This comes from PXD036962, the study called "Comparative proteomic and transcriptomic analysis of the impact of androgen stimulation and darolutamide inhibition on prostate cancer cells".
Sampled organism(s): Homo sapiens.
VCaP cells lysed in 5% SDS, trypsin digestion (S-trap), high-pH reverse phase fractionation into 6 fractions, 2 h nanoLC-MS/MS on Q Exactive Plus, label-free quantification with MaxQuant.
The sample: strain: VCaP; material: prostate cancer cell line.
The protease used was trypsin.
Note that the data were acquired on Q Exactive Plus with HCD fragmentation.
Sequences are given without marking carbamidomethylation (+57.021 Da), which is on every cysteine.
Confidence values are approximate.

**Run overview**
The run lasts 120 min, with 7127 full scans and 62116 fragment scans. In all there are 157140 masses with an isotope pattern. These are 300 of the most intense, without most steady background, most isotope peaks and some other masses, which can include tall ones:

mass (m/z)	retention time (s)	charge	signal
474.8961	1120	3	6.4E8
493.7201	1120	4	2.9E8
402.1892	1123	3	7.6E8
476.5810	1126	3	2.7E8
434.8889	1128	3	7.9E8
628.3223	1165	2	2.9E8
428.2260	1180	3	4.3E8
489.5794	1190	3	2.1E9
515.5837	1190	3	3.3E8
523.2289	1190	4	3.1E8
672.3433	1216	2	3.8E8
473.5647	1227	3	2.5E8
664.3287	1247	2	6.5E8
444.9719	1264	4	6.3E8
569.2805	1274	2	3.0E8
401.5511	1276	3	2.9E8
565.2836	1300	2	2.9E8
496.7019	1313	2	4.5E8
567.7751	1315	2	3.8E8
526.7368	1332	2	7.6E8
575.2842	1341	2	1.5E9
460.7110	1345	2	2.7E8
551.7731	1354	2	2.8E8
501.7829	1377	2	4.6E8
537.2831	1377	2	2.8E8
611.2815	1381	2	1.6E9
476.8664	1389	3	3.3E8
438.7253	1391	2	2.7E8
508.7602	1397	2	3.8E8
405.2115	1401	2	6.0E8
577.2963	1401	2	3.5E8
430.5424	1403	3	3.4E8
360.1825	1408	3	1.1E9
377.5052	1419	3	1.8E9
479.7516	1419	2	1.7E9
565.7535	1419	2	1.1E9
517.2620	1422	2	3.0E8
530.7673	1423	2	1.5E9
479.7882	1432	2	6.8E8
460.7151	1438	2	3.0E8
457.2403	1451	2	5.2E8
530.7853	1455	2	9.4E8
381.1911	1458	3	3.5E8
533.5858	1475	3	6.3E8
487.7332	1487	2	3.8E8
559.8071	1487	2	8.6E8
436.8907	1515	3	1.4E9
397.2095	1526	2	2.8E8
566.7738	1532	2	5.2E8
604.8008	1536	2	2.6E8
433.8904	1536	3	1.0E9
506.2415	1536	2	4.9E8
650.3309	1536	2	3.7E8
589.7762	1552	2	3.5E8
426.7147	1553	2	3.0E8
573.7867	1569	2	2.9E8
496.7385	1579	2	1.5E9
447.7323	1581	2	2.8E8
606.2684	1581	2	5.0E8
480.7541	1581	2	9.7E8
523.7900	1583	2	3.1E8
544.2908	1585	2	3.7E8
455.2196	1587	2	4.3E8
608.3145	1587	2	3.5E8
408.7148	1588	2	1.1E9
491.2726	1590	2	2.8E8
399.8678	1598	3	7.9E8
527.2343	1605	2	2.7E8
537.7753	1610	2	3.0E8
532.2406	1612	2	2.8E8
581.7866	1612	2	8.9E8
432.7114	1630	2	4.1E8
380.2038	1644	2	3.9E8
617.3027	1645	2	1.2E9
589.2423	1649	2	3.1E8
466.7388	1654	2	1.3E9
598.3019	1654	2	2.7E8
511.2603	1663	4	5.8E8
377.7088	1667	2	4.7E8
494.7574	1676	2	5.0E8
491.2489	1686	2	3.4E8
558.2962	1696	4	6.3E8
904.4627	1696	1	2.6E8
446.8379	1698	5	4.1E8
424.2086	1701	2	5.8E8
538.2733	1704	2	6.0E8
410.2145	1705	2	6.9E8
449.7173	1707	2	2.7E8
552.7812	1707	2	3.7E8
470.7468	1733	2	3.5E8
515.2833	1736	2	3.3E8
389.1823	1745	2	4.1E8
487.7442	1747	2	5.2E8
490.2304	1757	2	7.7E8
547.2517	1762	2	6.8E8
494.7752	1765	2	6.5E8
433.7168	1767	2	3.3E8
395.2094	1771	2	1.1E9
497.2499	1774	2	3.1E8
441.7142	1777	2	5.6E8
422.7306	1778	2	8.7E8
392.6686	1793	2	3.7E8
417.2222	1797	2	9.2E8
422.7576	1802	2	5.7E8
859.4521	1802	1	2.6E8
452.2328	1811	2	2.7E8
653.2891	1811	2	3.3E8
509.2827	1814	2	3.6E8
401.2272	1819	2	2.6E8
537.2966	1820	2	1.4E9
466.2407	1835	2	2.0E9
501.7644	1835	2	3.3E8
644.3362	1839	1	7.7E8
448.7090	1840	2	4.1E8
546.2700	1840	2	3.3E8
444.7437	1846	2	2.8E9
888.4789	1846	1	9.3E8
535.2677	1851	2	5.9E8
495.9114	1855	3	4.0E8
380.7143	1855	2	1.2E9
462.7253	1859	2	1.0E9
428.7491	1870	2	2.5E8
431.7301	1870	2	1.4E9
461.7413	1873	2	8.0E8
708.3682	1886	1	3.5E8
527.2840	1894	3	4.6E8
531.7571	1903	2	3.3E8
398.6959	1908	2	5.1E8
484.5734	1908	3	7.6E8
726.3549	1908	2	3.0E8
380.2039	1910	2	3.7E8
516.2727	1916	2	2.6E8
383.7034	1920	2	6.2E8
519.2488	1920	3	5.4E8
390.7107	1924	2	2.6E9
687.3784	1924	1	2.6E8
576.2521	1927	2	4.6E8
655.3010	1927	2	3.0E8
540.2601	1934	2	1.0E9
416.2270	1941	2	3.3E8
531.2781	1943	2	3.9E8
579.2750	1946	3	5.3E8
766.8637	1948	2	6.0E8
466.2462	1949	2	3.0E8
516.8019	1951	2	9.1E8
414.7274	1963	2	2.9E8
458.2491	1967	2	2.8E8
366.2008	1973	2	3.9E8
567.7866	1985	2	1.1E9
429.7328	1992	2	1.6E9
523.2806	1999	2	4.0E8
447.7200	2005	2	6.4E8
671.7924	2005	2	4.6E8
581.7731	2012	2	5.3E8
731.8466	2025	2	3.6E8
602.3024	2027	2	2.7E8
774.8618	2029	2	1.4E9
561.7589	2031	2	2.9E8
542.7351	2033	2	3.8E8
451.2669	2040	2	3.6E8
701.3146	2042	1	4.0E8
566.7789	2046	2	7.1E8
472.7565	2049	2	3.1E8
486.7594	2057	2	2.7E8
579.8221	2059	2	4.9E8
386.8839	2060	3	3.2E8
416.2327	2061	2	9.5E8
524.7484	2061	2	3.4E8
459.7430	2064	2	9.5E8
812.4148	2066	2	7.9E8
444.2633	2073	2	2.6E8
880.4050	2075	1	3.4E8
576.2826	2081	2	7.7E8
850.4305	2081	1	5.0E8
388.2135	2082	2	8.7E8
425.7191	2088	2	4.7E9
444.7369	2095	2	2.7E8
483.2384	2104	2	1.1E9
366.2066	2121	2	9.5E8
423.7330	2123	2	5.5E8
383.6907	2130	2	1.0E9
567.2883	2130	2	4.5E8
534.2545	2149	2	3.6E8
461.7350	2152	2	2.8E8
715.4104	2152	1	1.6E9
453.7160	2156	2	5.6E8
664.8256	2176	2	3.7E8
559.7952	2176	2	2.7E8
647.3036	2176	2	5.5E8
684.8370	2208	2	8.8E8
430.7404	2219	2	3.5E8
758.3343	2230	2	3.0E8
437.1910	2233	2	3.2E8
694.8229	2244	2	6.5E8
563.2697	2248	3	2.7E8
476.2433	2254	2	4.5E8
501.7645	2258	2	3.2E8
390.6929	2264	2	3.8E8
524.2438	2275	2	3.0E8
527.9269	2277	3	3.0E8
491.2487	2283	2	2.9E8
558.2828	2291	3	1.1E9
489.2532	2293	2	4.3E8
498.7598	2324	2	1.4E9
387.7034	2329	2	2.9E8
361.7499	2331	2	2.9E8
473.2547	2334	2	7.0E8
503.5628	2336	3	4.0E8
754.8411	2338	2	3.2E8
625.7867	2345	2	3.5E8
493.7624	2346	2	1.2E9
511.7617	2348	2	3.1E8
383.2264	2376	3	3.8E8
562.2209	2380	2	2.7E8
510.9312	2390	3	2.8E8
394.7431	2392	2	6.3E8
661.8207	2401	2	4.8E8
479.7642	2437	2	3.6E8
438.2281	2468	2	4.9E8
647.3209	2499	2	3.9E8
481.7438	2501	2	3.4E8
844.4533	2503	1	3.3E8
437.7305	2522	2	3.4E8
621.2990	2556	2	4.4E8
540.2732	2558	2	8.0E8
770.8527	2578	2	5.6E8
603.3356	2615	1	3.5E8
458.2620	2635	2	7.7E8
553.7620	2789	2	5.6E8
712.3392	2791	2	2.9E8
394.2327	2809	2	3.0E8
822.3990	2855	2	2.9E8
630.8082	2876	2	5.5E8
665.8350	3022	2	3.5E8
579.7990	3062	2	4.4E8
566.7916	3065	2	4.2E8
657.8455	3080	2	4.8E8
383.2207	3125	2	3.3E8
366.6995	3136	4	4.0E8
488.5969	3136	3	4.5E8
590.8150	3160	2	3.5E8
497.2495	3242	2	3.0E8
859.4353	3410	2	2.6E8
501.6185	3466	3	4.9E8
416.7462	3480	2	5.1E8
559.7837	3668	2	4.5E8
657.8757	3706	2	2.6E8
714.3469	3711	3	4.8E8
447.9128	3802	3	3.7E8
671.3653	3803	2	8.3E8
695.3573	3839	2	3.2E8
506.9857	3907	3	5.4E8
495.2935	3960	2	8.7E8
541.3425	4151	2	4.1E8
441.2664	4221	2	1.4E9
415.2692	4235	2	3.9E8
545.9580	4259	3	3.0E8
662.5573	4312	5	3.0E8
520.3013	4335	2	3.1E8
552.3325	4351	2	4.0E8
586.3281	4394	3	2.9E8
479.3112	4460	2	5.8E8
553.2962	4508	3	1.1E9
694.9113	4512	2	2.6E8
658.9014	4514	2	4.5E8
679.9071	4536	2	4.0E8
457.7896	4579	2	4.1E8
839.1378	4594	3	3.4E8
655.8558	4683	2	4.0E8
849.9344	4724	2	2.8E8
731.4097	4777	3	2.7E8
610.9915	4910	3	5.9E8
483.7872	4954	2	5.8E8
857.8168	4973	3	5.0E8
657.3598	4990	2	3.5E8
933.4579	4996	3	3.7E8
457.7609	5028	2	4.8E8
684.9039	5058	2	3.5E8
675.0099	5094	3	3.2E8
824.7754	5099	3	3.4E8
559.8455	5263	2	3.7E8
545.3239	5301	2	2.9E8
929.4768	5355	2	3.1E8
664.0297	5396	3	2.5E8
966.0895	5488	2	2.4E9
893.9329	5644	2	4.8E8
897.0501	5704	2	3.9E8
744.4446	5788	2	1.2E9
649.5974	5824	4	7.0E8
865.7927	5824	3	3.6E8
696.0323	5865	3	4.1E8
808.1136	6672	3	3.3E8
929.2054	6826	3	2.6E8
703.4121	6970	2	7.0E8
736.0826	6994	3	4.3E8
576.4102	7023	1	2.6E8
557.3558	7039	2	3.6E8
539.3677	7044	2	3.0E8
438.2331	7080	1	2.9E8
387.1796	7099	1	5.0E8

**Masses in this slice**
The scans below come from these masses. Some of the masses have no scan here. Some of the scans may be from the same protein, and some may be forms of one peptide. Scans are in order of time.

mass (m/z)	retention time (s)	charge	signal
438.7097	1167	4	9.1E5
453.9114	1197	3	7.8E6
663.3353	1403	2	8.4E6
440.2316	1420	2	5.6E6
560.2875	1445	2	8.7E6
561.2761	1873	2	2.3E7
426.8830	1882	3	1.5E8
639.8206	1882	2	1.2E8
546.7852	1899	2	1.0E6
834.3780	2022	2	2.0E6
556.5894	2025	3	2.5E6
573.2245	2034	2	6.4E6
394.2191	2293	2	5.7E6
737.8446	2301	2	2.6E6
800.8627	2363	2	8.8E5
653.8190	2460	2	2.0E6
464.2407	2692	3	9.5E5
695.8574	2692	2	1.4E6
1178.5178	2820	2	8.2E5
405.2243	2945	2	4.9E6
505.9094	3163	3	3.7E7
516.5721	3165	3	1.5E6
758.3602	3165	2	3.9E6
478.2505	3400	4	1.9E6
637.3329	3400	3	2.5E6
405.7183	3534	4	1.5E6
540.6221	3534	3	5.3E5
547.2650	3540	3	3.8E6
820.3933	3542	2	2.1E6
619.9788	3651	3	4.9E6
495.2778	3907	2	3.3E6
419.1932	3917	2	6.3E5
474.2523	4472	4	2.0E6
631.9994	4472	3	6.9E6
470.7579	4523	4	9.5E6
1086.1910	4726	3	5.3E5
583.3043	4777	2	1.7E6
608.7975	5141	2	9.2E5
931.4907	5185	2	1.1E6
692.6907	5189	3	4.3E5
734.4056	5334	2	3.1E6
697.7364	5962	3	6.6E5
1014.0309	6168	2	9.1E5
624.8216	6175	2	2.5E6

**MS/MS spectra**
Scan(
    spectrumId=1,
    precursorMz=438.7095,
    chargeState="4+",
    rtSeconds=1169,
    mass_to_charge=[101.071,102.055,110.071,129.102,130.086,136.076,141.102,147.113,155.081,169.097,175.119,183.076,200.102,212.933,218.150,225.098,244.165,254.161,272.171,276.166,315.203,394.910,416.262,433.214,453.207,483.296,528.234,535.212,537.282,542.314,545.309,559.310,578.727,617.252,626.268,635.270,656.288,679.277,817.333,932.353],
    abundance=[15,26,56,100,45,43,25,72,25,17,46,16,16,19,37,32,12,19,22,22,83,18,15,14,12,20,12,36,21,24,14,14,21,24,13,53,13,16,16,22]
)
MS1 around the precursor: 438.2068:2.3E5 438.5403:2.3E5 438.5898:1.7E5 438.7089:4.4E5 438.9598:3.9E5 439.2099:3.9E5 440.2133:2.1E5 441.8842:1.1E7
Peaks accounted for: 147.113: y1 +K, 218.150: y2 +A, 315.203: y3 +P, 483.296: y5 +PA, 453.207: b4, 635.270: b11++, 129.102: y1-H2O, 130.086: y1-NH3, 626.268: b11-H2O++, 102.055: E immonium, 110.071: H immonium
Likeliest peptide: LSHDAESEREDPAPAK - high

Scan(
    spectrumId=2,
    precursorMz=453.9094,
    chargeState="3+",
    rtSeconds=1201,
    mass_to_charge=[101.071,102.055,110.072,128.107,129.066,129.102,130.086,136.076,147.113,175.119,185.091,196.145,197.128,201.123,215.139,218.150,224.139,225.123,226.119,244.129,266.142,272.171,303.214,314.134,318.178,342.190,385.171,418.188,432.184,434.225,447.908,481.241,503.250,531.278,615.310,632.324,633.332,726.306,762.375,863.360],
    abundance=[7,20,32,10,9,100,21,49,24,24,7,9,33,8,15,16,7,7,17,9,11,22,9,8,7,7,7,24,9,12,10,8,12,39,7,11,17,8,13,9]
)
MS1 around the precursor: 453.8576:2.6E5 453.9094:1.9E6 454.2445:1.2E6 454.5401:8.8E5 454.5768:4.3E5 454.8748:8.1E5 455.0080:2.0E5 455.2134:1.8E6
Peaks accounted for: 147.113: y1 +K, 218.150: y2 +A, 434.225: y4 +SE, 531.278: y5 +P, 266.142: y5++, 632.324: y6 +T, 129.102: y1-H2O, 130.086: y1-NH3, 201.123: y2-NH3, 447.908: prec-H2O+++, 314.134: internal PSE, 385.171: internal PSEA, 102.055: E immonium
Likeliest peptide: KGDKDLATPSEAK - high

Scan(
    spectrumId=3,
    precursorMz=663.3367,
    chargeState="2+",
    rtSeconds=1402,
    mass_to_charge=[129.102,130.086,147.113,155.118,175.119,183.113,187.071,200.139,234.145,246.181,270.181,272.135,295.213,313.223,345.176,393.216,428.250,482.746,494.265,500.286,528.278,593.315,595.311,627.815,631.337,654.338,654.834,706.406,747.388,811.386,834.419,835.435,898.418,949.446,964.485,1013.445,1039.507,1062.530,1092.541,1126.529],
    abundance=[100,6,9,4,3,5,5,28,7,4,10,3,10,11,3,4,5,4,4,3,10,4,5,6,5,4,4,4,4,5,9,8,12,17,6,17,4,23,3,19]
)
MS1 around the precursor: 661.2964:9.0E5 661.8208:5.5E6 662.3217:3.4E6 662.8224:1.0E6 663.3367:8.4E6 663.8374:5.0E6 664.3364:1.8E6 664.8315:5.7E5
Peaks accounted for: 147.113: y1 +K, 246.181: y2 +V, 393.216: y3 +M[+15.9949], 494.265: y4 +T, 595.311: y5 +T, 811.386: y7 +SE, 898.418: y8 +S, 1013.445: y9 +D, 1126.529: y10 +L, 627.815: y11++ +K, 200.139: b2 +AK, 313.223: b3 +L, 428.250: b4 +D, 129.102: y1-H2O, 130.086: y1-NH3, 747.388: y7-CH4SO, 834.419: y8-CH4SO, 949.446: y9-CH4SO, 1062.530: y10-CH4SO, 183.113: b2-NH3, 295.213: b3-H2O, 631.337: prec-CH4SO++
Likeliest peptide: AKLDSSETTM[+15.9949]VK - very high
Probably co-isolated: RDHALLEEQSK, charge 2, m/z 663.35; its peaks: 234.145: y2, 272.135: b2, 593.315: b5, 835.435: b7, 964.485: b8, 1092.541: b9

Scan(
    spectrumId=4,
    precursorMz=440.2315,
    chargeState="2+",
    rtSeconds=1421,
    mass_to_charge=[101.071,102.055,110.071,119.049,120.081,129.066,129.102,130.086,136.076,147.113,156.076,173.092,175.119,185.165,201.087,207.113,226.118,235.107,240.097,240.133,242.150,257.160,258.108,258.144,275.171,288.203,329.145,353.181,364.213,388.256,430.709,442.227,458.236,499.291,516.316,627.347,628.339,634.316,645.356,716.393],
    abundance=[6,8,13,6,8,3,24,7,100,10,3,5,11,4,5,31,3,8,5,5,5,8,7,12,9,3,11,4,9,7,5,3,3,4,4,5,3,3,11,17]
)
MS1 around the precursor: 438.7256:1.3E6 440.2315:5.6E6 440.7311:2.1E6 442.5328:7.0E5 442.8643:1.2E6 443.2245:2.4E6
Peaks accounted for: 147.113: y1 +K, 275.171: y2 +Q, 388.256: y3 +I, 516.316: y4 +Q, 645.356: y5 +E, 716.393: y6 +A, 235.107: b2 +YA, 129.102: y1-H2O, 130.086: y1-NH3, 257.160: y2-H2O, 258.144: y2-NH3, 499.291: y4-NH3, 627.347: y5-H2O, 207.113: a2, 173.092: internal AE-CO, 201.087: internal AE, 240.097: internal EQ-H2O, 242.150: internal QI, 258.108: internal EQ, 329.145: internal AEQ, 442.227: internal AEQI, 101.071: Q immonium, 102.055: E immonium, 136.076: Y immonium
Likeliest peptide: YAEQIQK - very high

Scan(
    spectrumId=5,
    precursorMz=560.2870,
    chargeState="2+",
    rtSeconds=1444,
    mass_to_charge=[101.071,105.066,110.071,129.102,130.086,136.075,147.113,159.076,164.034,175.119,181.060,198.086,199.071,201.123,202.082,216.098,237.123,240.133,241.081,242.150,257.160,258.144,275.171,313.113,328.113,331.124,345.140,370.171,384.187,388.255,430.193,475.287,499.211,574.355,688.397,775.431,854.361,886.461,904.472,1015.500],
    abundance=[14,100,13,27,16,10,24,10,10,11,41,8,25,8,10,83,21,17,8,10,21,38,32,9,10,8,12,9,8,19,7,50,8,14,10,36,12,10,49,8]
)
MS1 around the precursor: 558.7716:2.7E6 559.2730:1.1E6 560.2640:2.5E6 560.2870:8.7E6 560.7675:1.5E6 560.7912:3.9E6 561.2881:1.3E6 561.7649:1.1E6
Peaks accounted for: 147.113: y1 +K, 275.171: y2 +Q, 388.255: y3 +I, 475.287: y4 +S, 574.355: y5 +V, 688.397: y6 +N, 775.431: y7 +S, 904.472: y8 +E, 216.098: b2 +SQ, 345.140: b3 +E, 129.102: y1-H2O, 130.086: y1-NH3, 257.160: y2-H2O, 258.144: y2-NH3, 886.461: y8-H2O, 1015.500: y9-NH3, 198.086: b2-H2O, 199.071: b2-NH3, 328.113: b3-NH3, 201.123: internal SI, 202.082: internal SN, 242.150: internal IQ, 313.113: internal ESN-H2O, 331.124: internal ESN, 430.193: internal ESNV, 101.071: Q immonium
Likeliest peptide: SQESNVSIQK - very high

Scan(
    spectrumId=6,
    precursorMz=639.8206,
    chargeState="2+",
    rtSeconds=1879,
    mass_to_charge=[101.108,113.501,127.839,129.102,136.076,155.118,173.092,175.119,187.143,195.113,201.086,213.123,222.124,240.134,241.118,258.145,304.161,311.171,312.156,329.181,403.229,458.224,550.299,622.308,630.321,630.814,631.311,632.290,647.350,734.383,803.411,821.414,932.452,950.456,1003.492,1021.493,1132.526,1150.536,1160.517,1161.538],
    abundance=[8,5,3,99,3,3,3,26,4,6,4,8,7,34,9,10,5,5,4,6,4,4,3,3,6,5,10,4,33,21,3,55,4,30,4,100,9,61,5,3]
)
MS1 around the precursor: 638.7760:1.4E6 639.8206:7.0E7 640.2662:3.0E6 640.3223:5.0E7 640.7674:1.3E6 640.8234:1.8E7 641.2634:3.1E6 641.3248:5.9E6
Peaks accounted for: 175.119: y1 +R, 304.161: y2 +E, 403.229: y3 +V, 550.299: y4 +F, 647.350: y5 +P, 734.383: y6 +S, 821.414: y7 +S, 950.456: y8 +E, 1021.493: y9 +A, 1150.536: y10 +E, 258.145: b2 +KE, 329.181: b3 +A, 458.224: b4 +E, 632.290: b6 +SS, 630.321: y5-NH3, 803.411: y7-H2O, 932.452: y8-H2O, 1003.492: y9-H2O, 1132.526: y10-H2O, 240.134: b2-H2O, 241.118: b2-NH3, 311.171: b3-H2O, 312.156: b3-NH3, 101.108: a1, 630.814: prec-H2O++, 631.311: prec-NH3++, 173.092: internal EA-CO, 201.086: internal EA
Likeliest peptide: KEAESSPFVER - very high

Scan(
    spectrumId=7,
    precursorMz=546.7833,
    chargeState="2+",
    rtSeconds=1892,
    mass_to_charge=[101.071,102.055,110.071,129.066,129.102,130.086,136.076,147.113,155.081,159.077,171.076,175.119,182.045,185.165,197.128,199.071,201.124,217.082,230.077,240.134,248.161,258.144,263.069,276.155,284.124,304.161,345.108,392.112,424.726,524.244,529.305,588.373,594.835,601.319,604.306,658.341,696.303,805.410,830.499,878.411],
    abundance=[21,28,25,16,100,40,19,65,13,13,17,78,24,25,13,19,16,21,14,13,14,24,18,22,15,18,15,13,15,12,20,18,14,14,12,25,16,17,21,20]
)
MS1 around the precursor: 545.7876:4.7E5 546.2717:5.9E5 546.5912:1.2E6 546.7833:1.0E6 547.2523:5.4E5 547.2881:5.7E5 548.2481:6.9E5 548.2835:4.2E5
Peaks accounted for: 147.113: y1 +K, 588.373: y5, 830.499: y7 +EI, 263.069: b2 +DM[+15.9949], 392.112: b3 +E, 129.102: y1-H2O, 130.086: y1-NH3, 199.071: b2-CH4SO, 102.055: E immonium
Likeliest peptide: DM[+15.9949]EIAELKK - very high

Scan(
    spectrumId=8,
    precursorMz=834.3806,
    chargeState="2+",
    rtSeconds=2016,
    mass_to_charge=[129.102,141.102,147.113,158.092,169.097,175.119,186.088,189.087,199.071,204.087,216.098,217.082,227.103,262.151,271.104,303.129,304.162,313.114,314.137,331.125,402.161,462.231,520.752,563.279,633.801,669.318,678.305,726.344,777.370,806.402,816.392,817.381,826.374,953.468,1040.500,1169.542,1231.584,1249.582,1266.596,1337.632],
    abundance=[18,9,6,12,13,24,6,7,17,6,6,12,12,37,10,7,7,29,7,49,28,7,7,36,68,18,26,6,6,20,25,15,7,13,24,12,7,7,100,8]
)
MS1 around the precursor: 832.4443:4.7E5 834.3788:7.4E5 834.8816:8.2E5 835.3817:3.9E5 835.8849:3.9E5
Peaks accounted for: 175.119: y1 +R, 262.151: y2 +S, 462.231: y4 +AE, 563.279: y5 +T, 678.305: y6 +D, 806.402: y7 +K, 953.468: y8 +F, 1040.500: y9 +S, 520.752: y9++, 1169.542: y10 +E, 1266.596: y11 +P, 633.801: y11++, 1337.632: y12 +A, 669.318: y12++, 726.344: y13++ +N, 217.082: b2 +DT, 331.125: b3 +N, 402.161: b4 +A, 158.092: y1-NH3, 199.071: b2-H2O, 313.114: b3-H2O, 189.087: a2, 303.129: a3, 141.102: internal AP-CO, 169.097: internal AP, 186.088: internal NA, 216.098: internal TN, 227.103: internal PE, 314.137: internal PES
Likeliest peptide: DTNAPESFKDTAESR - very high

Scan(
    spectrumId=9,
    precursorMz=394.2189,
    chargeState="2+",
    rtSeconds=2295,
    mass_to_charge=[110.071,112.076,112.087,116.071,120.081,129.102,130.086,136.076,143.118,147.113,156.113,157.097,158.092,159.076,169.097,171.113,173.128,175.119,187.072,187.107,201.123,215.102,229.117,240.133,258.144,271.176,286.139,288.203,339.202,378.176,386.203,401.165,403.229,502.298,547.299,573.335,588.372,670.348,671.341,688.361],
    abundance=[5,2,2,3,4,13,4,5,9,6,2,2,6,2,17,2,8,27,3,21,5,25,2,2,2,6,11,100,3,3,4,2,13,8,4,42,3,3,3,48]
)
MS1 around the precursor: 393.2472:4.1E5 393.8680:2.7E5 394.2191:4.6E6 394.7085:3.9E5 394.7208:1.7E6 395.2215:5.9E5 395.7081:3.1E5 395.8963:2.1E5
Peaks accounted for: 175.119: y1 +R, 288.203: y2 +L, 403.229: y3 +D, 502.298: y4 +V, 573.335: y5 +A, 688.361: y6 +D, 215.102: b2 +VD, 286.139: b3 +A, 158.092: y1-NH3, 271.176: y2-NH3, 386.203: y3-NH3, 670.348: y6-H2O, 671.341: y6-NH3, 187.107: a2, 258.144: a3, 143.118: internal AV-CO, 159.076: internal DA-CO, 171.113: internal AV, 187.072: internal DA, 201.123: internal DL-CO, 229.117: internal DL, 401.165: internal DAVD, 112.087: R-NH3 immonium
Likeliest peptide: VDAVDLR - very high

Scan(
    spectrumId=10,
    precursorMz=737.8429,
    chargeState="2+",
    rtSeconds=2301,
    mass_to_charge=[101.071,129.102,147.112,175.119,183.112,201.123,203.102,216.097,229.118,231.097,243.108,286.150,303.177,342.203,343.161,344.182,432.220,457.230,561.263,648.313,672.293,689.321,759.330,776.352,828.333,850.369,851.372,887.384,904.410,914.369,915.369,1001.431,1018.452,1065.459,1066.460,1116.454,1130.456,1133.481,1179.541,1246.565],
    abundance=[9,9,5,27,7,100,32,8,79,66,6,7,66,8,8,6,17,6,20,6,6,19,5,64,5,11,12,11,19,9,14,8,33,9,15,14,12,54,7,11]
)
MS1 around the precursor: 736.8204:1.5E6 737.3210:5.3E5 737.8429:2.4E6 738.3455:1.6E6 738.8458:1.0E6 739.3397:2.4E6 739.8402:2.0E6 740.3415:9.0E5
Peaks accounted for: 175.119: y1 +R, 303.177: y2 +Q, 432.220: y3 +E, 561.263: y4 +E, 689.321: y5 +Q, 776.352: y6 +S, 904.410: y7 +Q, 1018.452: y8 +N, 1133.481: y9 +D, 1246.565: y10 +L, 229.118: b2 +DL, 342.203: b3 +L, 457.230: b4 +D, 286.150: y2-NH3, 672.293: y5-NH3, 759.330: y6-NH3, 887.384: y7-NH3, 1001.431: y8-NH3, 1116.454: y9-NH3, 201.123: a2, 216.097: internal QS, 243.108: internal NQ, 343.161: internal LDN, 101.071: Q immonium
Likeliest peptide: DLLDNQSQEEQR - very high

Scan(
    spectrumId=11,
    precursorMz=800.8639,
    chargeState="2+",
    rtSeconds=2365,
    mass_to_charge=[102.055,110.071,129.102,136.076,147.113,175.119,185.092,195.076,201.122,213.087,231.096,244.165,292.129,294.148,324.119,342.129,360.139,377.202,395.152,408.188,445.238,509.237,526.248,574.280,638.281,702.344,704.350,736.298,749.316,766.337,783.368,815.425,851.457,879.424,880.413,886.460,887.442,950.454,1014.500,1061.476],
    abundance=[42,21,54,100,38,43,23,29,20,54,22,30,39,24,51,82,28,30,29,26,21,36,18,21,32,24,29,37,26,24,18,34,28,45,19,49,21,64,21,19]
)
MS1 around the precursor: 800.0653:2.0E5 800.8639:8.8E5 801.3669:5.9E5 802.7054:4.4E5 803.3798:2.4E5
Peaks accounted for: 147.113: y1 +K, 294.148: y2 +M[+15.9949], 408.188: y3 +N, 509.237: y4 +T, 638.281: y5 +E, 766.337: y6 +Q, 879.424: y7 +L, 950.454: y8 +A, 231.096: b2 +ET, 360.139: b3 +E, 129.102: y1-H2O, 445.238: y4-CH4SO, 574.280: y5-CH4SO, 702.344: y6-CH4SO, 749.316: y6-NH3, 815.425: y7-CH4SO, 886.460: y8-CH4SO, 1061.476: y9-NH3, 213.087: b2-H2O, 342.129: b3-H2O, 102.055: a1, 292.129: internal YQ, 136.076: Y immonium
Likeliest peptide: ETEYQALQETNM[+15.9949]K - very high

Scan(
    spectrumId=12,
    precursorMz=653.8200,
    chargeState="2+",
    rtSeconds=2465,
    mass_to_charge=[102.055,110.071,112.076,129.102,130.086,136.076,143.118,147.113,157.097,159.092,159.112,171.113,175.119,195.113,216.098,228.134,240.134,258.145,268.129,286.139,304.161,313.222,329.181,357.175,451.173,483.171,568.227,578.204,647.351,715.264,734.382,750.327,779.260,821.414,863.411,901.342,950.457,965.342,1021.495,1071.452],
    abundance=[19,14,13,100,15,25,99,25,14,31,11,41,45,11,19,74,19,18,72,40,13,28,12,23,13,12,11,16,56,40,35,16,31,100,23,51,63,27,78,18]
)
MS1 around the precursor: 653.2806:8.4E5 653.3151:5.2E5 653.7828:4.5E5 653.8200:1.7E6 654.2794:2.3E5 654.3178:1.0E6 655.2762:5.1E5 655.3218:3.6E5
Compared with scan 6, the neutral mass is about 28.00 Da heavier. Recurring here: that scan's y1, y2, y5, y6, y7, y8 and y9. Moved by the same mass: scan 6's b2 to 286.139, b3 to 357.175.
Peaks accounted for: 175.119: y1 +R, 304.161: y2 +E, 647.351: y5 +PFV, 734.382: y6 +S, 821.414: y7 +S, 950.457: y8 +E, 1021.495: y9 +A, 157.097: b1 +[+27.9949]-K, 286.139: b2 +E, 357.175: b3 +A, 268.129: b2-H2O, 129.102: a1, 258.145: a2, 329.181: a3, 102.055: E immonium
Likeliest peptide: [+27.9949]-KEAESSPFVER - moderate; or K[+27.9949]EAESSPFVER - very low
Positional isomers that this scan does not fully resolve.

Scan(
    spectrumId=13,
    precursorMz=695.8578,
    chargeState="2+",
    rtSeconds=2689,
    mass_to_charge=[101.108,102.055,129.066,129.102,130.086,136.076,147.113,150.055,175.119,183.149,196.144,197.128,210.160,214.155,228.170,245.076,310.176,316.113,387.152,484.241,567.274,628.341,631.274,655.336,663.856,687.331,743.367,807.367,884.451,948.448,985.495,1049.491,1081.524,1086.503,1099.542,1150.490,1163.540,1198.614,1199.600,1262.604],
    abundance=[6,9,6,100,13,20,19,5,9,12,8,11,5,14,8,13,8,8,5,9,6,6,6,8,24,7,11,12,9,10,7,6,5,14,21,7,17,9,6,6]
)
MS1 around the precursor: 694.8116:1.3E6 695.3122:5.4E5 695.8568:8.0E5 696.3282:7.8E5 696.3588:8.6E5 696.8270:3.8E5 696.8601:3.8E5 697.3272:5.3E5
Peaks accounted for: 147.113: y1 +K, 310.176: y2 +Y, 484.241: y4 +SS, 631.274: y5 +M[+15.9949], 948.448: y8 +GFL, 1049.491: y9 +T, 1163.540: y10 +N, 1262.604: y11 +V, 228.170: b2 +KV, 1081.524: b10, 129.102: y1-H2O, 130.086: y1-NH3, 567.274: y5-CH4SO, 884.451: y8-CH4SO, 985.495: y9-CH4SO, 1099.542: y10-CH4SO, 1198.614: y11-CH4SO, 210.160: b2-H2O, 101.108: a1, 663.856: prec-CH4SO++, 136.076: Y immonium
Likeliest peptide: KVNTGFLM[+15.9949]SSYK - very high

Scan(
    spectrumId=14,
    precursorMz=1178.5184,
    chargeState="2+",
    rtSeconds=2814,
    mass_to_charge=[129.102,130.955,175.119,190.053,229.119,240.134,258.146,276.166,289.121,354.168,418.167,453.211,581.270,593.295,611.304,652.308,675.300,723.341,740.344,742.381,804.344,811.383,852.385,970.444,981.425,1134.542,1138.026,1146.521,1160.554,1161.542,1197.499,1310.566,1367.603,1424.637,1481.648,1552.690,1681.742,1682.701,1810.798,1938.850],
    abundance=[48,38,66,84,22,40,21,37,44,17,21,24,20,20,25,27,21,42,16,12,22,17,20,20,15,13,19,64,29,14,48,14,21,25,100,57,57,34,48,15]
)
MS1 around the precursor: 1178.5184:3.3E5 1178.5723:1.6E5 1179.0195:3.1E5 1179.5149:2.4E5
Peaks accounted for: 175.119: y1 +R, 453.211: y3 +YD, 581.270: y4 +Q, 652.308: y5 +A, 723.341: y6 +A, 852.385: y7 +E, 981.425: y8 +E, 1197.499: y10 +SE, 1310.566: y11 +I, 1367.603: y12 +G, 1424.637: y13 +G, 1481.648: y14 +G, 1552.690: y15 +A, 1681.742: y16 +E, 1810.798: y17 +E, 1938.850: y18 +K, 190.053: b1 +[+42.0106]-M[+15.9949], 289.121: b2 +V, 418.167: b3 +E, 675.300: b5 +KE, 804.344: b6 +E, 354.168: b3-CH4SO, 611.304: b5-CH4SO, 740.344: b6-CH4SO, 811.383: b7-CH4SO, 1146.521: prec-CH4SO++, 229.119: internal VE, 240.134: internal EK-H2O, 258.146: internal EK
Likeliest peptide: [+42.0106]-M[+15.9949]VEKEEAGGGISEEEAAQYDR - very high

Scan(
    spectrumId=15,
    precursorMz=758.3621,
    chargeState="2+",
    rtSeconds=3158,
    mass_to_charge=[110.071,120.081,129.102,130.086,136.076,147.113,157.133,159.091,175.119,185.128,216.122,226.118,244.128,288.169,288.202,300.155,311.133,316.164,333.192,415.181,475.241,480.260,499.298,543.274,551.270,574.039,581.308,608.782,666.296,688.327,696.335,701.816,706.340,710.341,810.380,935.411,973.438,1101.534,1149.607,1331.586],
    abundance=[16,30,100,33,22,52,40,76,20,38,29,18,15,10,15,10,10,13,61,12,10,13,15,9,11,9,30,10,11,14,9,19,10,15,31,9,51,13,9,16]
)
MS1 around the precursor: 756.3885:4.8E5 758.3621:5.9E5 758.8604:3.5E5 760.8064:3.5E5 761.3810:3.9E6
Peaks accounted for: 147.113: y1 +K, 333.192: y2 +W, 480.260: y3 +F, 581.308: y4 +T, 696.335: y5 +D, 810.380: y6 +N, 973.438: y7 +Y, 1101.534: y8 +K, 551.270: y8++, 608.782: y9++ +D, 1331.586: y10 +D, 666.296: y10++, 701.816: y11++ +A, 185.128: b2 +IA, 300.155: b3 +D, 415.181: b4 +D, 543.274: b5 +K, 706.340: b6 +Y, 935.411: b8 +ND, 129.102: y1-H2O, 130.086: y1-NH3, 316.164: y2-NH3, 688.327: b6-H2O, 157.133: a2, 244.128: internal DK, 120.081: F immonium, 136.076: Y immonium, 159.091: W immonium
Likeliest peptide: IADDKYNDTFWK - very high

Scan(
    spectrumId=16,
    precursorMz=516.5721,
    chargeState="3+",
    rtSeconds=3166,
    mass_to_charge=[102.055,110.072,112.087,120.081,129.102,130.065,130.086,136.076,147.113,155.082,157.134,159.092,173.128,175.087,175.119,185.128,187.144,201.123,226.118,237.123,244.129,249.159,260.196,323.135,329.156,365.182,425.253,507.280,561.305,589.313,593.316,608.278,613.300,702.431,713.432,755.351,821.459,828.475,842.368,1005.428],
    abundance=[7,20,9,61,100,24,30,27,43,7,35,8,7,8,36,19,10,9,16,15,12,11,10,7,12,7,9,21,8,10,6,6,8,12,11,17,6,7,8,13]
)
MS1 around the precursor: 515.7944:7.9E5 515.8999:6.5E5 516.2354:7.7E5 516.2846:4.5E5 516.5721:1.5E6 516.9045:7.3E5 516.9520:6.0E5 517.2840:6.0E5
Relative to scan 15, this peptide measures about 31.98 Da heavier. Recurring here: that scan's b2 and y1. Moved by the same mass: that scan's y2 to 365.182, y4 to 613.300, y6 to 842.368, y7 to 1005.428.
Peaks accounted for: 147.113: y1 +K, 365.182: y2 +W[+31.9898], 613.300: y4 +TF, 842.368: y6 +ND, 1005.428: y7 +Y, 185.128: b2 +IA, 129.102: y1-H2O, 130.086: y1-NH3, 157.134: a2, 120.081: F immonium, 136.076: Y immonium, 159.092: W immonium
Likeliest peptide: IADDKYNDTFW[+31.9898]K - high

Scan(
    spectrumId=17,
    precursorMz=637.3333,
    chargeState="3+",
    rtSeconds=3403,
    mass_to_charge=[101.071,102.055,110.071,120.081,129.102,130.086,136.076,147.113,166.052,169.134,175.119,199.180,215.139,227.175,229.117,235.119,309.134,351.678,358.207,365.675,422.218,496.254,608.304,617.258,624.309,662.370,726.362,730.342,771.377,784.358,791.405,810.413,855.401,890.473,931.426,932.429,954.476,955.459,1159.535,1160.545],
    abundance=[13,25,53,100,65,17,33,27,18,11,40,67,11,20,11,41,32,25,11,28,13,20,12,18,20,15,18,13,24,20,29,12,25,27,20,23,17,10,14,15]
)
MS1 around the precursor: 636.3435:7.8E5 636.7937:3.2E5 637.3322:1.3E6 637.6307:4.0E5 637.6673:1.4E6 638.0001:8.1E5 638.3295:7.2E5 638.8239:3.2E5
Peaks accounted for: 175.119: y1 +R, 726.362: y5, 855.401: y6 +E, 954.476: y7 +V, 227.175: b2 +LL, 422.218: b7++, 791.405: y6-CH4SO, 890.473: y7-CH4SO, 199.180: a2, 617.258: internal PHMHN, 730.342: internal PHMHNI, 101.071: Q immonium, 102.055: E immonium, 110.071: H immonium, 136.076: Y immonium
Likeliest peptide: LLPHMHNIVEYM[+15.9949]LQR - high

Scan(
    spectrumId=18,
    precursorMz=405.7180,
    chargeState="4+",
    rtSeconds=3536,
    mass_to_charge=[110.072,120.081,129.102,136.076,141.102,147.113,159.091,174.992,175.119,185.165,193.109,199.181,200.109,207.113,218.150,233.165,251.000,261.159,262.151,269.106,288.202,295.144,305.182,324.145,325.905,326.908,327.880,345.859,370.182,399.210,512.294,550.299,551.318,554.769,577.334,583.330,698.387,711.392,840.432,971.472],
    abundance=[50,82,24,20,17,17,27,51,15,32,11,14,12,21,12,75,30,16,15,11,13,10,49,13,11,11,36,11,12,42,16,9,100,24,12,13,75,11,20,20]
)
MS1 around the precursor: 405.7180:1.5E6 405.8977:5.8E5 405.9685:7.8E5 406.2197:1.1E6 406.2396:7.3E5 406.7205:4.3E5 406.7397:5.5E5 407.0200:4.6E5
Peaks accounted for: 175.119: y1 +R, 262.151: y2 +S, 399.210: y3 +H, 200.109: y3++, 512.294: y4 +I, 583.330: y5 +A, 711.392: y6 +Q, 840.432: y7 +E, 971.472: y8 +M, 554.769: y9++ +H, 370.182: y9+++, 185.165: a2, 110.072: H immonium, 159.091: W immonium
Likeliest peptide: VLLWHMEQAIHSR - very high

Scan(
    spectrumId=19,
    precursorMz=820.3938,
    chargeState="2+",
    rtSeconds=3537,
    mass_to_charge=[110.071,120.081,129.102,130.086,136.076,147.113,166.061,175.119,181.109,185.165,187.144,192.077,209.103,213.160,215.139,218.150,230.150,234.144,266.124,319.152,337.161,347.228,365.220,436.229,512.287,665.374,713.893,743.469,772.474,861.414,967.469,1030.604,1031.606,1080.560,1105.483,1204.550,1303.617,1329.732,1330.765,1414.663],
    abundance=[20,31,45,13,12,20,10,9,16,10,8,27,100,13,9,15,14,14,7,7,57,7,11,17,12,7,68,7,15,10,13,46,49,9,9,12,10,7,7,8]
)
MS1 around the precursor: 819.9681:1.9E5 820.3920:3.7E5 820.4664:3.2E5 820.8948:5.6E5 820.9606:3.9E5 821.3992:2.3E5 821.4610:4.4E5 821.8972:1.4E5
Peaks accounted for: 147.113: y1 +K, 218.150: y2 +A, 365.220: y3 +F, 512.287: y4 +F, 861.414: y7 +GYE, 1105.483: y9 +ED, 1204.550: y10 +V, 1303.617: y11 +V, 209.103: b2 +AH, 337.161: b3 +Q, 436.229: b4 +V, 129.102: y1-H2O, 130.086: y1-NH3, 1414.663: y12-NH3, 319.152: b3-H2O, 181.109: a2, 266.124: internal HQ, 110.071: H immonium, 120.081: F immonium, 136.076: Y immonium
Likeliest peptide: AHQVVEDGYEFFAK - very high

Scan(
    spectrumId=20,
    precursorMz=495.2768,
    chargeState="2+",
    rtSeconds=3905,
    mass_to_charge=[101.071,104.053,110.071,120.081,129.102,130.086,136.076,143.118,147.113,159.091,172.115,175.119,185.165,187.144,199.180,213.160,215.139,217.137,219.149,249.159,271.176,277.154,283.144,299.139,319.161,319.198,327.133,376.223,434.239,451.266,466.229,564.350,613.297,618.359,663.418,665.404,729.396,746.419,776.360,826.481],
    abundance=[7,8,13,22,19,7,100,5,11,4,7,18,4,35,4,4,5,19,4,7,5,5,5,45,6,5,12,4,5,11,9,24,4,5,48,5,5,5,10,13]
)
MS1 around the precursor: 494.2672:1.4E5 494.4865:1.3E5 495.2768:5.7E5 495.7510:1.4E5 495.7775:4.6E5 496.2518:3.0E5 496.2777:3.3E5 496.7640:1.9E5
Peaks accounted for: 175.119: y1 +R, 451.266: y3 +YI, 564.350: y4 +L, 663.418: y5 +V, 826.481: y6 +Y, 327.133: b2 +YY, 271.176: y2-NH3, 434.239: y3-NH3, 299.139: a2, 185.165: internal VL-CO, 213.160: internal VL, 249.159: internal LY-CO, 277.154: internal LY, 376.223: internal YVL, 136.076: Y immonium
Likeliest peptide: YYVLYIR - very high

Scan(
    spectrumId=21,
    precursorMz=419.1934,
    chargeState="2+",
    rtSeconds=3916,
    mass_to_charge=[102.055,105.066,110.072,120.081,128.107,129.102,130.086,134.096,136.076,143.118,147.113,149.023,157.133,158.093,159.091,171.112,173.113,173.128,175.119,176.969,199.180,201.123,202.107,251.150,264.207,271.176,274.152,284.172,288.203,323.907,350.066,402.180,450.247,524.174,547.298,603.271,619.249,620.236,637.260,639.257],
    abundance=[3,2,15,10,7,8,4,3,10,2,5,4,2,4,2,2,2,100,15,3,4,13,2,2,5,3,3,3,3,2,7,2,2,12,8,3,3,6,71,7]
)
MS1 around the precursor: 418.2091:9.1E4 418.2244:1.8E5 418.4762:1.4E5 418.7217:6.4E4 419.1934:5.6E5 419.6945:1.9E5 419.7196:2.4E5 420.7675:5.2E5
Peaks accounted for: no assignments
Likeliest peptide: not identified

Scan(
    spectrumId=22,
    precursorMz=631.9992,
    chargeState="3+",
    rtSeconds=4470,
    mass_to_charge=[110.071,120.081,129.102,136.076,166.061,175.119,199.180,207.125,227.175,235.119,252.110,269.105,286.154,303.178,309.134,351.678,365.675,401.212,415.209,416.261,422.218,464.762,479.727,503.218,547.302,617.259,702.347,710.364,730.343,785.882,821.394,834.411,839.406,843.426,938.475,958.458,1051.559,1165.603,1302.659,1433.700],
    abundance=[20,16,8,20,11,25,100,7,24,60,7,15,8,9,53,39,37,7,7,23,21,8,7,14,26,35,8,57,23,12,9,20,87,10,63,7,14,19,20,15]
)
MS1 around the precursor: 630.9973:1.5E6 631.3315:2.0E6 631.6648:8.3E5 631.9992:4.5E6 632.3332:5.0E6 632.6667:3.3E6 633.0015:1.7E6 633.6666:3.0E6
Against scan 17, this peptide measures about 16.00 Da lighter. Shared peaks include that scan's b2, b7++ and y1. Shifted by that mass: that scan's y5 to 710.364, y6 to 839.406, y7 to 938.475.
Peaks accounted for: 175.119: y1 +R, 303.178: y2 +Q, 416.261: y3 +L, 547.302: y4 +M, 710.364: y5 +Y, 839.406: y6 +E, 938.475: y7 +V, 1051.559: y8 +I, 1165.603: y9 +N, 1302.659: y10 +H, 1433.700: y11 +M, 785.882: y12++ +H, 834.411: y13++ +P, 227.175: b2 +LL, 843.426: b7, 422.218: b7++, 286.154: y2-NH3, 821.394: y6-H2O, 199.180: a2, 207.125: internal PH-CO, 235.119: internal PH, 252.110: internal HN, 269.105: internal HM, 503.218: internal PHMH, 617.259: internal PHMHN, 730.343: internal PHMHNI, 110.071: H immonium, 136.076: Y immonium
Likeliest peptide: LLPHMHNIVEYMLQR - very high

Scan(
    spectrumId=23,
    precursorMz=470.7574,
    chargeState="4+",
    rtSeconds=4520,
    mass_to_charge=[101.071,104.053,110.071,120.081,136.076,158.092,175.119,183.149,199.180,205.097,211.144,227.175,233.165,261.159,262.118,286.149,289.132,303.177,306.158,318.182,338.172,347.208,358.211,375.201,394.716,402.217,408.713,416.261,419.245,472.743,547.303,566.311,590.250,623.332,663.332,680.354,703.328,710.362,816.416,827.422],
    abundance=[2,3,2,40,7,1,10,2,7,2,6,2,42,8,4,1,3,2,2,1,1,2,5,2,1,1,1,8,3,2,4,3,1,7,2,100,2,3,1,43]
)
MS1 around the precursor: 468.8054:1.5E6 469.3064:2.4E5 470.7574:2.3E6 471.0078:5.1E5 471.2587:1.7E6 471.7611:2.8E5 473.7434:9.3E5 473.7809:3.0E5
Peaks accounted for: 175.119: y1 +R, 303.177: y2 +Q, 416.261: y3 +L, 547.303: y4 +M, 710.362: y5 +Y, 827.422: y13++, 227.175: b2 +LI, 816.416: b7, 408.713: b7++, 158.092: y1-NH3, 286.149: y2-NH3, 199.180: a2, 590.250: internal PHMHS, 101.071: Q immonium, 104.053: M immonium, 110.071: H immonium, 136.076: Y immonium
Likeliest peptide: LIPHMHSIIQYMLQR - very high

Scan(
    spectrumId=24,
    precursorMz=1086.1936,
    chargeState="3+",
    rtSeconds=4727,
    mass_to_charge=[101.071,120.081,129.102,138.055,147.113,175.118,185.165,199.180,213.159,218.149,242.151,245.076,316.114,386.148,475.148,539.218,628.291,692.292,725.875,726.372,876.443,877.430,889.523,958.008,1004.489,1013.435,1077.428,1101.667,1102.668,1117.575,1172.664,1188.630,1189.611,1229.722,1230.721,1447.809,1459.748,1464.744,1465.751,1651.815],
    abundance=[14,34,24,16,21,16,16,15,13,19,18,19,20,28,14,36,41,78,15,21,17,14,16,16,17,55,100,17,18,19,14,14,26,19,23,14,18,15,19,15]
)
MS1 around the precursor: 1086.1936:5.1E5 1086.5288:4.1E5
Peaks accounted for: 147.113: y1 +K, 218.149: y2 +A, 692.292: y6, 1077.428: y9 +PCQ, 539.218: y9++, 213.159: b2 +VL, 1101.667: b11, 1229.722: b12 +Q, 129.102: y1-H2O, 628.291: y6-CH4SO, 1013.435: y9-CH4SO, 185.165: a2, 242.151: internal LAG, 316.114: internal DEA, 386.148: internal QPC, 475.148: internal PM[+15.9949]DD, 101.071: Q immonium, 120.081: F immonium, 1102.668: b11 isotope, 1230.721: b12 isotope
Likeliest peptide: VLAGLLHLGNIQFAASEDEAQPCQPM[+15.9949]DDAK as its M+2 isotope - low

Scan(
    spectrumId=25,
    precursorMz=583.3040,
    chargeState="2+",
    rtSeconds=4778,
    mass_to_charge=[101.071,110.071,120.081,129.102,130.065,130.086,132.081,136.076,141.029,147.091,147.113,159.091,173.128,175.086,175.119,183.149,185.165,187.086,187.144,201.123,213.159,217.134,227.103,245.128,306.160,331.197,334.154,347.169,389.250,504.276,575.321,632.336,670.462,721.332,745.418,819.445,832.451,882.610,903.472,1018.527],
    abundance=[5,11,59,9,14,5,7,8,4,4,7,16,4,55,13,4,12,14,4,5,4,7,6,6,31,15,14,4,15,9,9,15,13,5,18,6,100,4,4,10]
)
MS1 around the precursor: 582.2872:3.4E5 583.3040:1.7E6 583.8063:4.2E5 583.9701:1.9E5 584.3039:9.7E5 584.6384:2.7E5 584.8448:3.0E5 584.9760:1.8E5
Peaks accounted for: 175.119: y1 +R, 389.250: y3 +LT, 504.276: y4 +D, 632.336: y5 +Q, 745.418: y6 +L, 832.451: y7 +S, 1018.527: y8 +W, 334.154: b2 +FW, 306.160: a2, 173.128: internal SL-CO, 201.123: internal SL, 101.071: Q immonium, 120.081: F immonium, 159.091: W immonium
Likeliest peptide: FWSLQDLTR - very high

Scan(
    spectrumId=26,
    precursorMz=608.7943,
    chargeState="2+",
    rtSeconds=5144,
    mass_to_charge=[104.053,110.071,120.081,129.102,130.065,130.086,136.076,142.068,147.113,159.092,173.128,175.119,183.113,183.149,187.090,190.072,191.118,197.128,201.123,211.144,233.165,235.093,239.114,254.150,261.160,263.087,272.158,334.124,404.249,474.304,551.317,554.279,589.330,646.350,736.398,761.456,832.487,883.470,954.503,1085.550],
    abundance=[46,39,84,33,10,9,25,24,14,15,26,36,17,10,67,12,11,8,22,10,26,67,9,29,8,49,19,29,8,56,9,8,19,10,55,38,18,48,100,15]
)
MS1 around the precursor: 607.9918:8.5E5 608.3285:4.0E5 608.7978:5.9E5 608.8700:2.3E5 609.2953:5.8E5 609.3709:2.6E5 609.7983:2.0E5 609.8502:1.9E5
Peaks accounted for: 175.119: y1 +R, 474.304: y4 +SLV, 589.330: y5 +D, 736.398: y6 +F, 883.470: y7 +F, 954.503: y8 +A, 1085.550: y9 +M, 263.087: b2 +MM, 334.124: b3 +A, 235.093: a2, 173.128: internal SL-CO, 183.113: internal SL-H2O, 201.123: internal SL, 104.053: M immonium, 120.081: F immonium
Likeliest peptide: MMAFFDSLVR - very high

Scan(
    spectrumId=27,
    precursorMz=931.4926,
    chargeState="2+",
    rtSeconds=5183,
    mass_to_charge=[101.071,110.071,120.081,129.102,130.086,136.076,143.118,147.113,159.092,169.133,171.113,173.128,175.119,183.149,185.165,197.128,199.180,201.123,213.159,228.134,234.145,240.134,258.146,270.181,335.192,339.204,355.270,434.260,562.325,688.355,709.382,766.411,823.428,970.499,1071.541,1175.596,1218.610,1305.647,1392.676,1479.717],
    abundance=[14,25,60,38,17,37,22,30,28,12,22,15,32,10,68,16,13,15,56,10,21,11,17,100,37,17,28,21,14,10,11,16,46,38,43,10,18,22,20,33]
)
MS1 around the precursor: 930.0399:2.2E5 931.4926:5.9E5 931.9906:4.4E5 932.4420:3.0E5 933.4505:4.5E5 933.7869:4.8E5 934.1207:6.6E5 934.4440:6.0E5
Peaks accounted for: 147.113: y1 +K, 234.145: y2 +S, 335.192: y3 +T, 434.260: y4 +V, 562.325: y5 +Q, 709.382: y6 +F, 766.411: y7 +G, 823.428: y8 +G, 970.499: y9 +F, 1071.541: y10 +T, 1218.610: y11 +F, 1305.647: y12 +S, 1392.676: y13 +S, 1479.717: y14 +S, 213.159: b2 +VL, 270.181: b3 +G, 129.102: y1-H2O, 130.086: y1-NH3, 185.165: a2, 143.118: internal LG-CO, 171.113: internal LG, 173.128: internal LS-CO, 201.123: internal LS, 228.134: internal QV, 240.134: internal GLS-H2O, 258.146: internal GLS, 101.071: Q immonium, 120.081: F immonium
Likeliest peptide: VLGLSSSFTFGGFQVTSK - very high

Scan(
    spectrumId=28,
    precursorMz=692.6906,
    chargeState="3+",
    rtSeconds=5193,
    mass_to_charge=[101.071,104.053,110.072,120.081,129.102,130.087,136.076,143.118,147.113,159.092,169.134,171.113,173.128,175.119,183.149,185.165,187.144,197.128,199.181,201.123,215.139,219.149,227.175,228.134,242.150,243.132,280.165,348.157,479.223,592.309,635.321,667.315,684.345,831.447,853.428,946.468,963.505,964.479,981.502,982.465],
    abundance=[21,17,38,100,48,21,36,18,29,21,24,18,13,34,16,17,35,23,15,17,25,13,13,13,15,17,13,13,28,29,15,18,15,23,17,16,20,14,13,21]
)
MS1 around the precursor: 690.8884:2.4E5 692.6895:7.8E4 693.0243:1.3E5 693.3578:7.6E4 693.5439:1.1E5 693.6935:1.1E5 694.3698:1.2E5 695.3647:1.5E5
Peaks accounted for: 147.113: y1 +K, 479.223: y3 +NW[+31.9898], 592.309: y4 +L, 853.428: y6 +NF, 982.465: y7 +E, 242.150: b2 +QL, 684.345: b6, 981.502: b9 +PVT, 129.102: y1-H2O, 130.087: y1-NH3, 348.157: y2-NH3, 667.315: b6-NH3, 963.505: b9-H2O, 964.479: b9-NH3, 101.071: a1, 169.134: internal PV-CO, 173.128: internal VT-CO, 187.144: internal TI-CO, 197.128: internal PV, 201.123: internal VT, 215.139: internal TI, 228.134: internal LN, 243.132: internal IE, 110.072: H immonium, 120.081: F immonium, 159.092: W immonium
Likeliest peptide: QLFHGTPVTIENFLNW[+31.9898]K - high

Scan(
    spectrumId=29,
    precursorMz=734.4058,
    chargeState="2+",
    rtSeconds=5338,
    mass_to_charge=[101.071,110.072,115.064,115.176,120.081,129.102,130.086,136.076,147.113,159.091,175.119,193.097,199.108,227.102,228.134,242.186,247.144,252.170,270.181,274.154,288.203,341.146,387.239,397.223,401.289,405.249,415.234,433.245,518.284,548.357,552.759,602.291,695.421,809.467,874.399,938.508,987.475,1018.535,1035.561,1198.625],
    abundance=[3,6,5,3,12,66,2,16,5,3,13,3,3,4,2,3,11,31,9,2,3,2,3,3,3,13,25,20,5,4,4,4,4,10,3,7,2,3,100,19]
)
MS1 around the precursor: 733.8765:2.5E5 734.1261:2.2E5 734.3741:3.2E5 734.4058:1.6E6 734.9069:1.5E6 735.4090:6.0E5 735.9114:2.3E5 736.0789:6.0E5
Peaks accounted for: 175.119: y1 +R, 288.203: y2 +L, 401.289: y3 +L, 548.357: y4 +F, 695.421: y5 +F, 809.467: y6 +N, 938.508: y7 +E, 1035.561: y8 +P, 518.284: y8++, 1198.625: y9 +Y, 270.181: b2 +[+27.9949]-IK, 433.245: b3 +Y, 1018.535: y8-NH3, 252.170: b2-H2O, 415.234: b3-H2O, 242.186: a2, 405.249: a3, 199.108: internal PE-CO, 227.102: internal PE, 341.146: internal PEN, 120.081: F immonium, 136.076: Y immonium
Likeliest peptide: [+27.9949]-IKYPENFFLLR - high

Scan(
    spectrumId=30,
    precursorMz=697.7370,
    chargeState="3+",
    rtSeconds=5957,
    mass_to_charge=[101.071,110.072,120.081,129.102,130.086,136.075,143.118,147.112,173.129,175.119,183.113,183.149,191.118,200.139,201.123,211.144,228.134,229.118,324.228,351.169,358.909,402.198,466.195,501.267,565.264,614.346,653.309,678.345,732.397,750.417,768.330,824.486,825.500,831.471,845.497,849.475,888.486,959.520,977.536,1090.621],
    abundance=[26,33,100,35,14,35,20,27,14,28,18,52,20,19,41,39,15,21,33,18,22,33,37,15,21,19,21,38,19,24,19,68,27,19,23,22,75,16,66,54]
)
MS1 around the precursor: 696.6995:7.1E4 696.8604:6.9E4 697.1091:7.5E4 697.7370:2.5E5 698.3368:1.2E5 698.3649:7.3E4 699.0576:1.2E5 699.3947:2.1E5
Peaks accounted for: 147.112: y1 +K, 351.169: y3 +GM[+15.9949], 466.195: y4 +N[+0.9840], 565.264: y5 +V, 678.345: y6 +L, 888.486: y8 +PI, 229.118: b2 +EV, 750.417: b7, 849.475: b8 +V, 977.536: b9 +Q, 1090.621: b10 +L, 129.102: y1-H2O, 130.086: y1-NH3, 402.198: y4-CH4SO, 501.267: y5-CH4SO, 614.346: y6-CH4SO, 824.486: y8-CH4SO, 732.397: b7-H2O, 831.471: b8-H2O, 959.520: b9-H2O, 201.123: a2, 183.149: internal IP-CO, 200.139: internal VQ-CO, 211.144: internal IP, 228.134: internal VQ, 324.228: internal LIP, 101.071: Q immonium, 110.072: H immonium
Likeliest peptide: EVLASHLVQLIPILVN[+0.9840]GM[+15.9949]K - very high

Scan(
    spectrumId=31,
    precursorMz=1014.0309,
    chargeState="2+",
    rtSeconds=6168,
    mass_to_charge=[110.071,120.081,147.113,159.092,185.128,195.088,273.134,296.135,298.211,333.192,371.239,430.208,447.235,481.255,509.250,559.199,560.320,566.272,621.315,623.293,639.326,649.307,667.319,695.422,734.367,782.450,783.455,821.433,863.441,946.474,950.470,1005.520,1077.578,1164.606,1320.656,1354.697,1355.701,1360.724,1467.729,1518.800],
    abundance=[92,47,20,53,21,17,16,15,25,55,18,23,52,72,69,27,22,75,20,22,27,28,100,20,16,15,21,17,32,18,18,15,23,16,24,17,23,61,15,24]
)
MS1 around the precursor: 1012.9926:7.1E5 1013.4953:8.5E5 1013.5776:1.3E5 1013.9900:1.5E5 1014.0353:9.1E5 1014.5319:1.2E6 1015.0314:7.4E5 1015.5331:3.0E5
Peaks accounted for: 147.113: y1 +K, 333.192: y2 +W, 447.235: y3 +N, 560.320: y4 +L, 821.433: y6 +NF, 950.470: y7 +E, 1164.606: y9 +TI, 1360.724: y11 +PV, 1518.800: y13 +GT, 509.250: b4, 566.272: b5 +G, 667.319: b6 +T, 863.441: b8 +PV, 1077.578: b10 +TI, 1320.656: b12 +EN, 1467.729: b13 +F, 734.367: b13++, 430.208: y3-NH3, 649.307: b6-H2O, 946.474: b9-H2O, 481.255: a4, 639.326: a6, 195.088: internal HG, 296.135: internal HGT, 110.071: H immonium, 120.081: F immonium, 159.092: W immonium
Likeliest peptide: [-17.0265]-QLFHGTPVTIENFLNWK - high

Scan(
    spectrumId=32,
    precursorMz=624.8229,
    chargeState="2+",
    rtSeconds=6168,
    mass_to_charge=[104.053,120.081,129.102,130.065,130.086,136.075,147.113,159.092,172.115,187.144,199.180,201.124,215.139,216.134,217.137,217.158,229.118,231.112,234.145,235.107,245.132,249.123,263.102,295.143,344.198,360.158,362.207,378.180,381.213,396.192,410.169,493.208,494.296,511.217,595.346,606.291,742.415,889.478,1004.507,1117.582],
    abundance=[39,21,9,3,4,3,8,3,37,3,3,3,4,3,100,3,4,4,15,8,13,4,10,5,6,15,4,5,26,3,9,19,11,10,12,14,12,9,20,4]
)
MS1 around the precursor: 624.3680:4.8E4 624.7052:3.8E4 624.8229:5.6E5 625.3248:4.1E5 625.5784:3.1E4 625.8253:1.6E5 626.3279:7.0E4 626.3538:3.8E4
Peaks accounted for: 147.113: y1 +K, 234.145: y2 +S, 381.213: y3 +F, 494.296: y4 +I, 595.346: y5 +T, 742.415: y6 +F, 889.478: y7 +F, 1004.507: y8 +D, 1117.582: y9 +L, 245.132: b2 +ML, 360.158: b3 +D, 129.102: y1-H2O, 130.086: y1-NH3, 216.134: y2-H2O, 217.137: a2, 187.144: internal TI-CO, 201.124: internal LD-CO, 215.139: internal TI, 229.118: internal LD, 231.112: internal FT-H2O, 235.107: internal FS, 249.123: internal FT, 263.102: internal DF, 295.143: internal FF, 344.198: internal FTI-H2O, 362.207: internal FTI, 378.180: internal FFT-H2O, 396.192: internal FFT, 410.169: internal DFF, 511.217: internal DFFT, 104.053: M immonium, 120.081: F immonium
Likeliest peptide: MLDFFTIFSK - very high

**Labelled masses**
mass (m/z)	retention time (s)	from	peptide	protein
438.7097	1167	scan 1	LSHDAESEREDPAPAK	RREB1
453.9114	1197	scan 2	KGDKDLATPSEAK	RREB1
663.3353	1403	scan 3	AKLDSSETTM[+15.9949]VK	SAE1
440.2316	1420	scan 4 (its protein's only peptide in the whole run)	YAEQIQK	BORCS5 (rests on one peptide)
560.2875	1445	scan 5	SQESNVSIQK	TRIP11
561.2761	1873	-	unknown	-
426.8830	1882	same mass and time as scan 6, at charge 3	KEAESSPFVER	HSP90B1
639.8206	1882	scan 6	KEAESSPFVER	HSP90B1
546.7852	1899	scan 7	DM[+15.9949]EIAELKK	TRIP11
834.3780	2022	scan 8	DTNAPESFKDTAESR	TRIP11
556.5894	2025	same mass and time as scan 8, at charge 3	DTNAPESFKDTAESR	TRIP11
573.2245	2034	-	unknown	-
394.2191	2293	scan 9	VDAVDLR	ZFYVE16
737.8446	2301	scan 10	DLLDNQSQEEQR	EIF4G3
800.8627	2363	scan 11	ETEYQALQETNM[+15.9949]K	TRIP11
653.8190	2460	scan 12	[+27.9949]-KEAESSPFVER (site uncertain)	HSP90B1
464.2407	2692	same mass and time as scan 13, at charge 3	KVNTGFLM[+15.9949]SSYK	ARPIN
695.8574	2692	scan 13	KVNTGFLM[+15.9949]SSYK	ARPIN
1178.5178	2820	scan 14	[+42.0106]-M[+15.9949]VEKEEAGGGISEEEAAQYDR	SAE1
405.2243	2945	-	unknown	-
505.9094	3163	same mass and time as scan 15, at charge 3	IADDKYNDTFWK	HSP90B1
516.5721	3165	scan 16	IADDKYNDTFW[+31.9898]K	HSP90B1
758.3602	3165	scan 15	IADDKYNDTFWK	HSP90B1
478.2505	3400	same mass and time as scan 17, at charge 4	LLPHMHNIVEYM[+15.9949]LQR	TNPO1
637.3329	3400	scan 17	LLPHMHNIVEYM[+15.9949]LQR	TNPO1
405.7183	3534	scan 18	VLLWHMEQAIHSR	DCAF5
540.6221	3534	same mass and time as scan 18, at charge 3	VLLWHMEQAIHSR	DCAF5
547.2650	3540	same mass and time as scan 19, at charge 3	AHQVVEDGYEFFAK	PPP1CA (or a close relative)
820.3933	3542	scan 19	AHQVVEDGYEFFAK	PPP1CA (or a close relative)
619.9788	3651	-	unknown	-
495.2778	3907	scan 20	YYVLYIR	ARPIN
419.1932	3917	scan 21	unknown	-
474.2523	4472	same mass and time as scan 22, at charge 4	LLPHMHNIVEYMLQR	TNPO1
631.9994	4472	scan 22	LLPHMHNIVEYMLQR	TNPO1
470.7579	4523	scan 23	LIPHMHSIIQYMLQR	TNPO2
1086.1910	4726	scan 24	VLAGLLHLGNIQFAASEDEAQPCQPM[+15.9949]DDAK as its M+2 isotope (uncertain)	MYO19, if the peptide is right
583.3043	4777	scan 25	FWSLQDLTR	RREB1
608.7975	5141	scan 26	MMAFFDSLVR	DCAF5
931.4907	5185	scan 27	VLGLSSSFTFGGFQVTSK	HLCS
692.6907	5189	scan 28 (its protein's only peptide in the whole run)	QLFHGTPVTIENFLNW[+31.9898]K	RWDD1 (rests on one peptide)
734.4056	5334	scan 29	[+27.9949]-IKYPENFFLLR	PPP1CA (or a close relative)
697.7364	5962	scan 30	EVLASHLVQLIPILVN[+0.9840]GM[+15.9949]K	TNPO2
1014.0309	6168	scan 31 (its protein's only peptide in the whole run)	[-17.0265]-QLFHGTPVTIENFLNWK	RWDD1 (rests on one peptide)
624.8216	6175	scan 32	MLDFFTIFSK	SRPRA

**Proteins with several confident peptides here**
- Scans 1, 2 and 25: 3 peptides of Ras-responsive element-binding protein 1 (RREB1, Q92766). These scans cover residues 174-189, 945-957 and 1521-1529 of its 1687 residues.
- Scans 3 and 14: 2 peptides of SUMO-activating enzyme subunit 1 (SAE1, Q9UBE0). These scans cover residues 1-21 and 197-208 of its 346 residues.
- Scans 5, 7, 8 and 11: 4 peptides of Thyroid receptor-interacting protein 11 (TRIP11, Q15643). These scans cover residues 595-604, 772-780, 1476-1488 and 1898-1912 of its 1979 residues.
- Scans 6, 12, 15 and 16: 2 peptides of Endoplasmin (HSP90B1, P14625). These scans cover residues 475-486 and 547-557 of its 803 residues.
- Scans 13 and 20: 2 peptides of Arpin (ARPIN, Q7Z6K5). These scans cover residues 59-65 and 90-101 of its 226 residues.
- Scans 18 and 26: 2 peptides of DDB1- and CUL4-associated factor 5 (DCAF5, Q96JK2). These scans cover residues 78-90 and 415-424 of its 942 residues.
- Scans 19 and 29: 2 peptides of Serine/threonine-protein phosphatase PP1-alpha catalytic subunit (PPP1CA, P62136). These scans cover residues 112-122 and 247-260 of its 330 residues. Each could also come from a close relative.
- Scans 23 and 30: 2 peptides of Transportin-2 (TNPO2, O14787). These scans cover residues 248-262 and 289-307 of its 897 residues.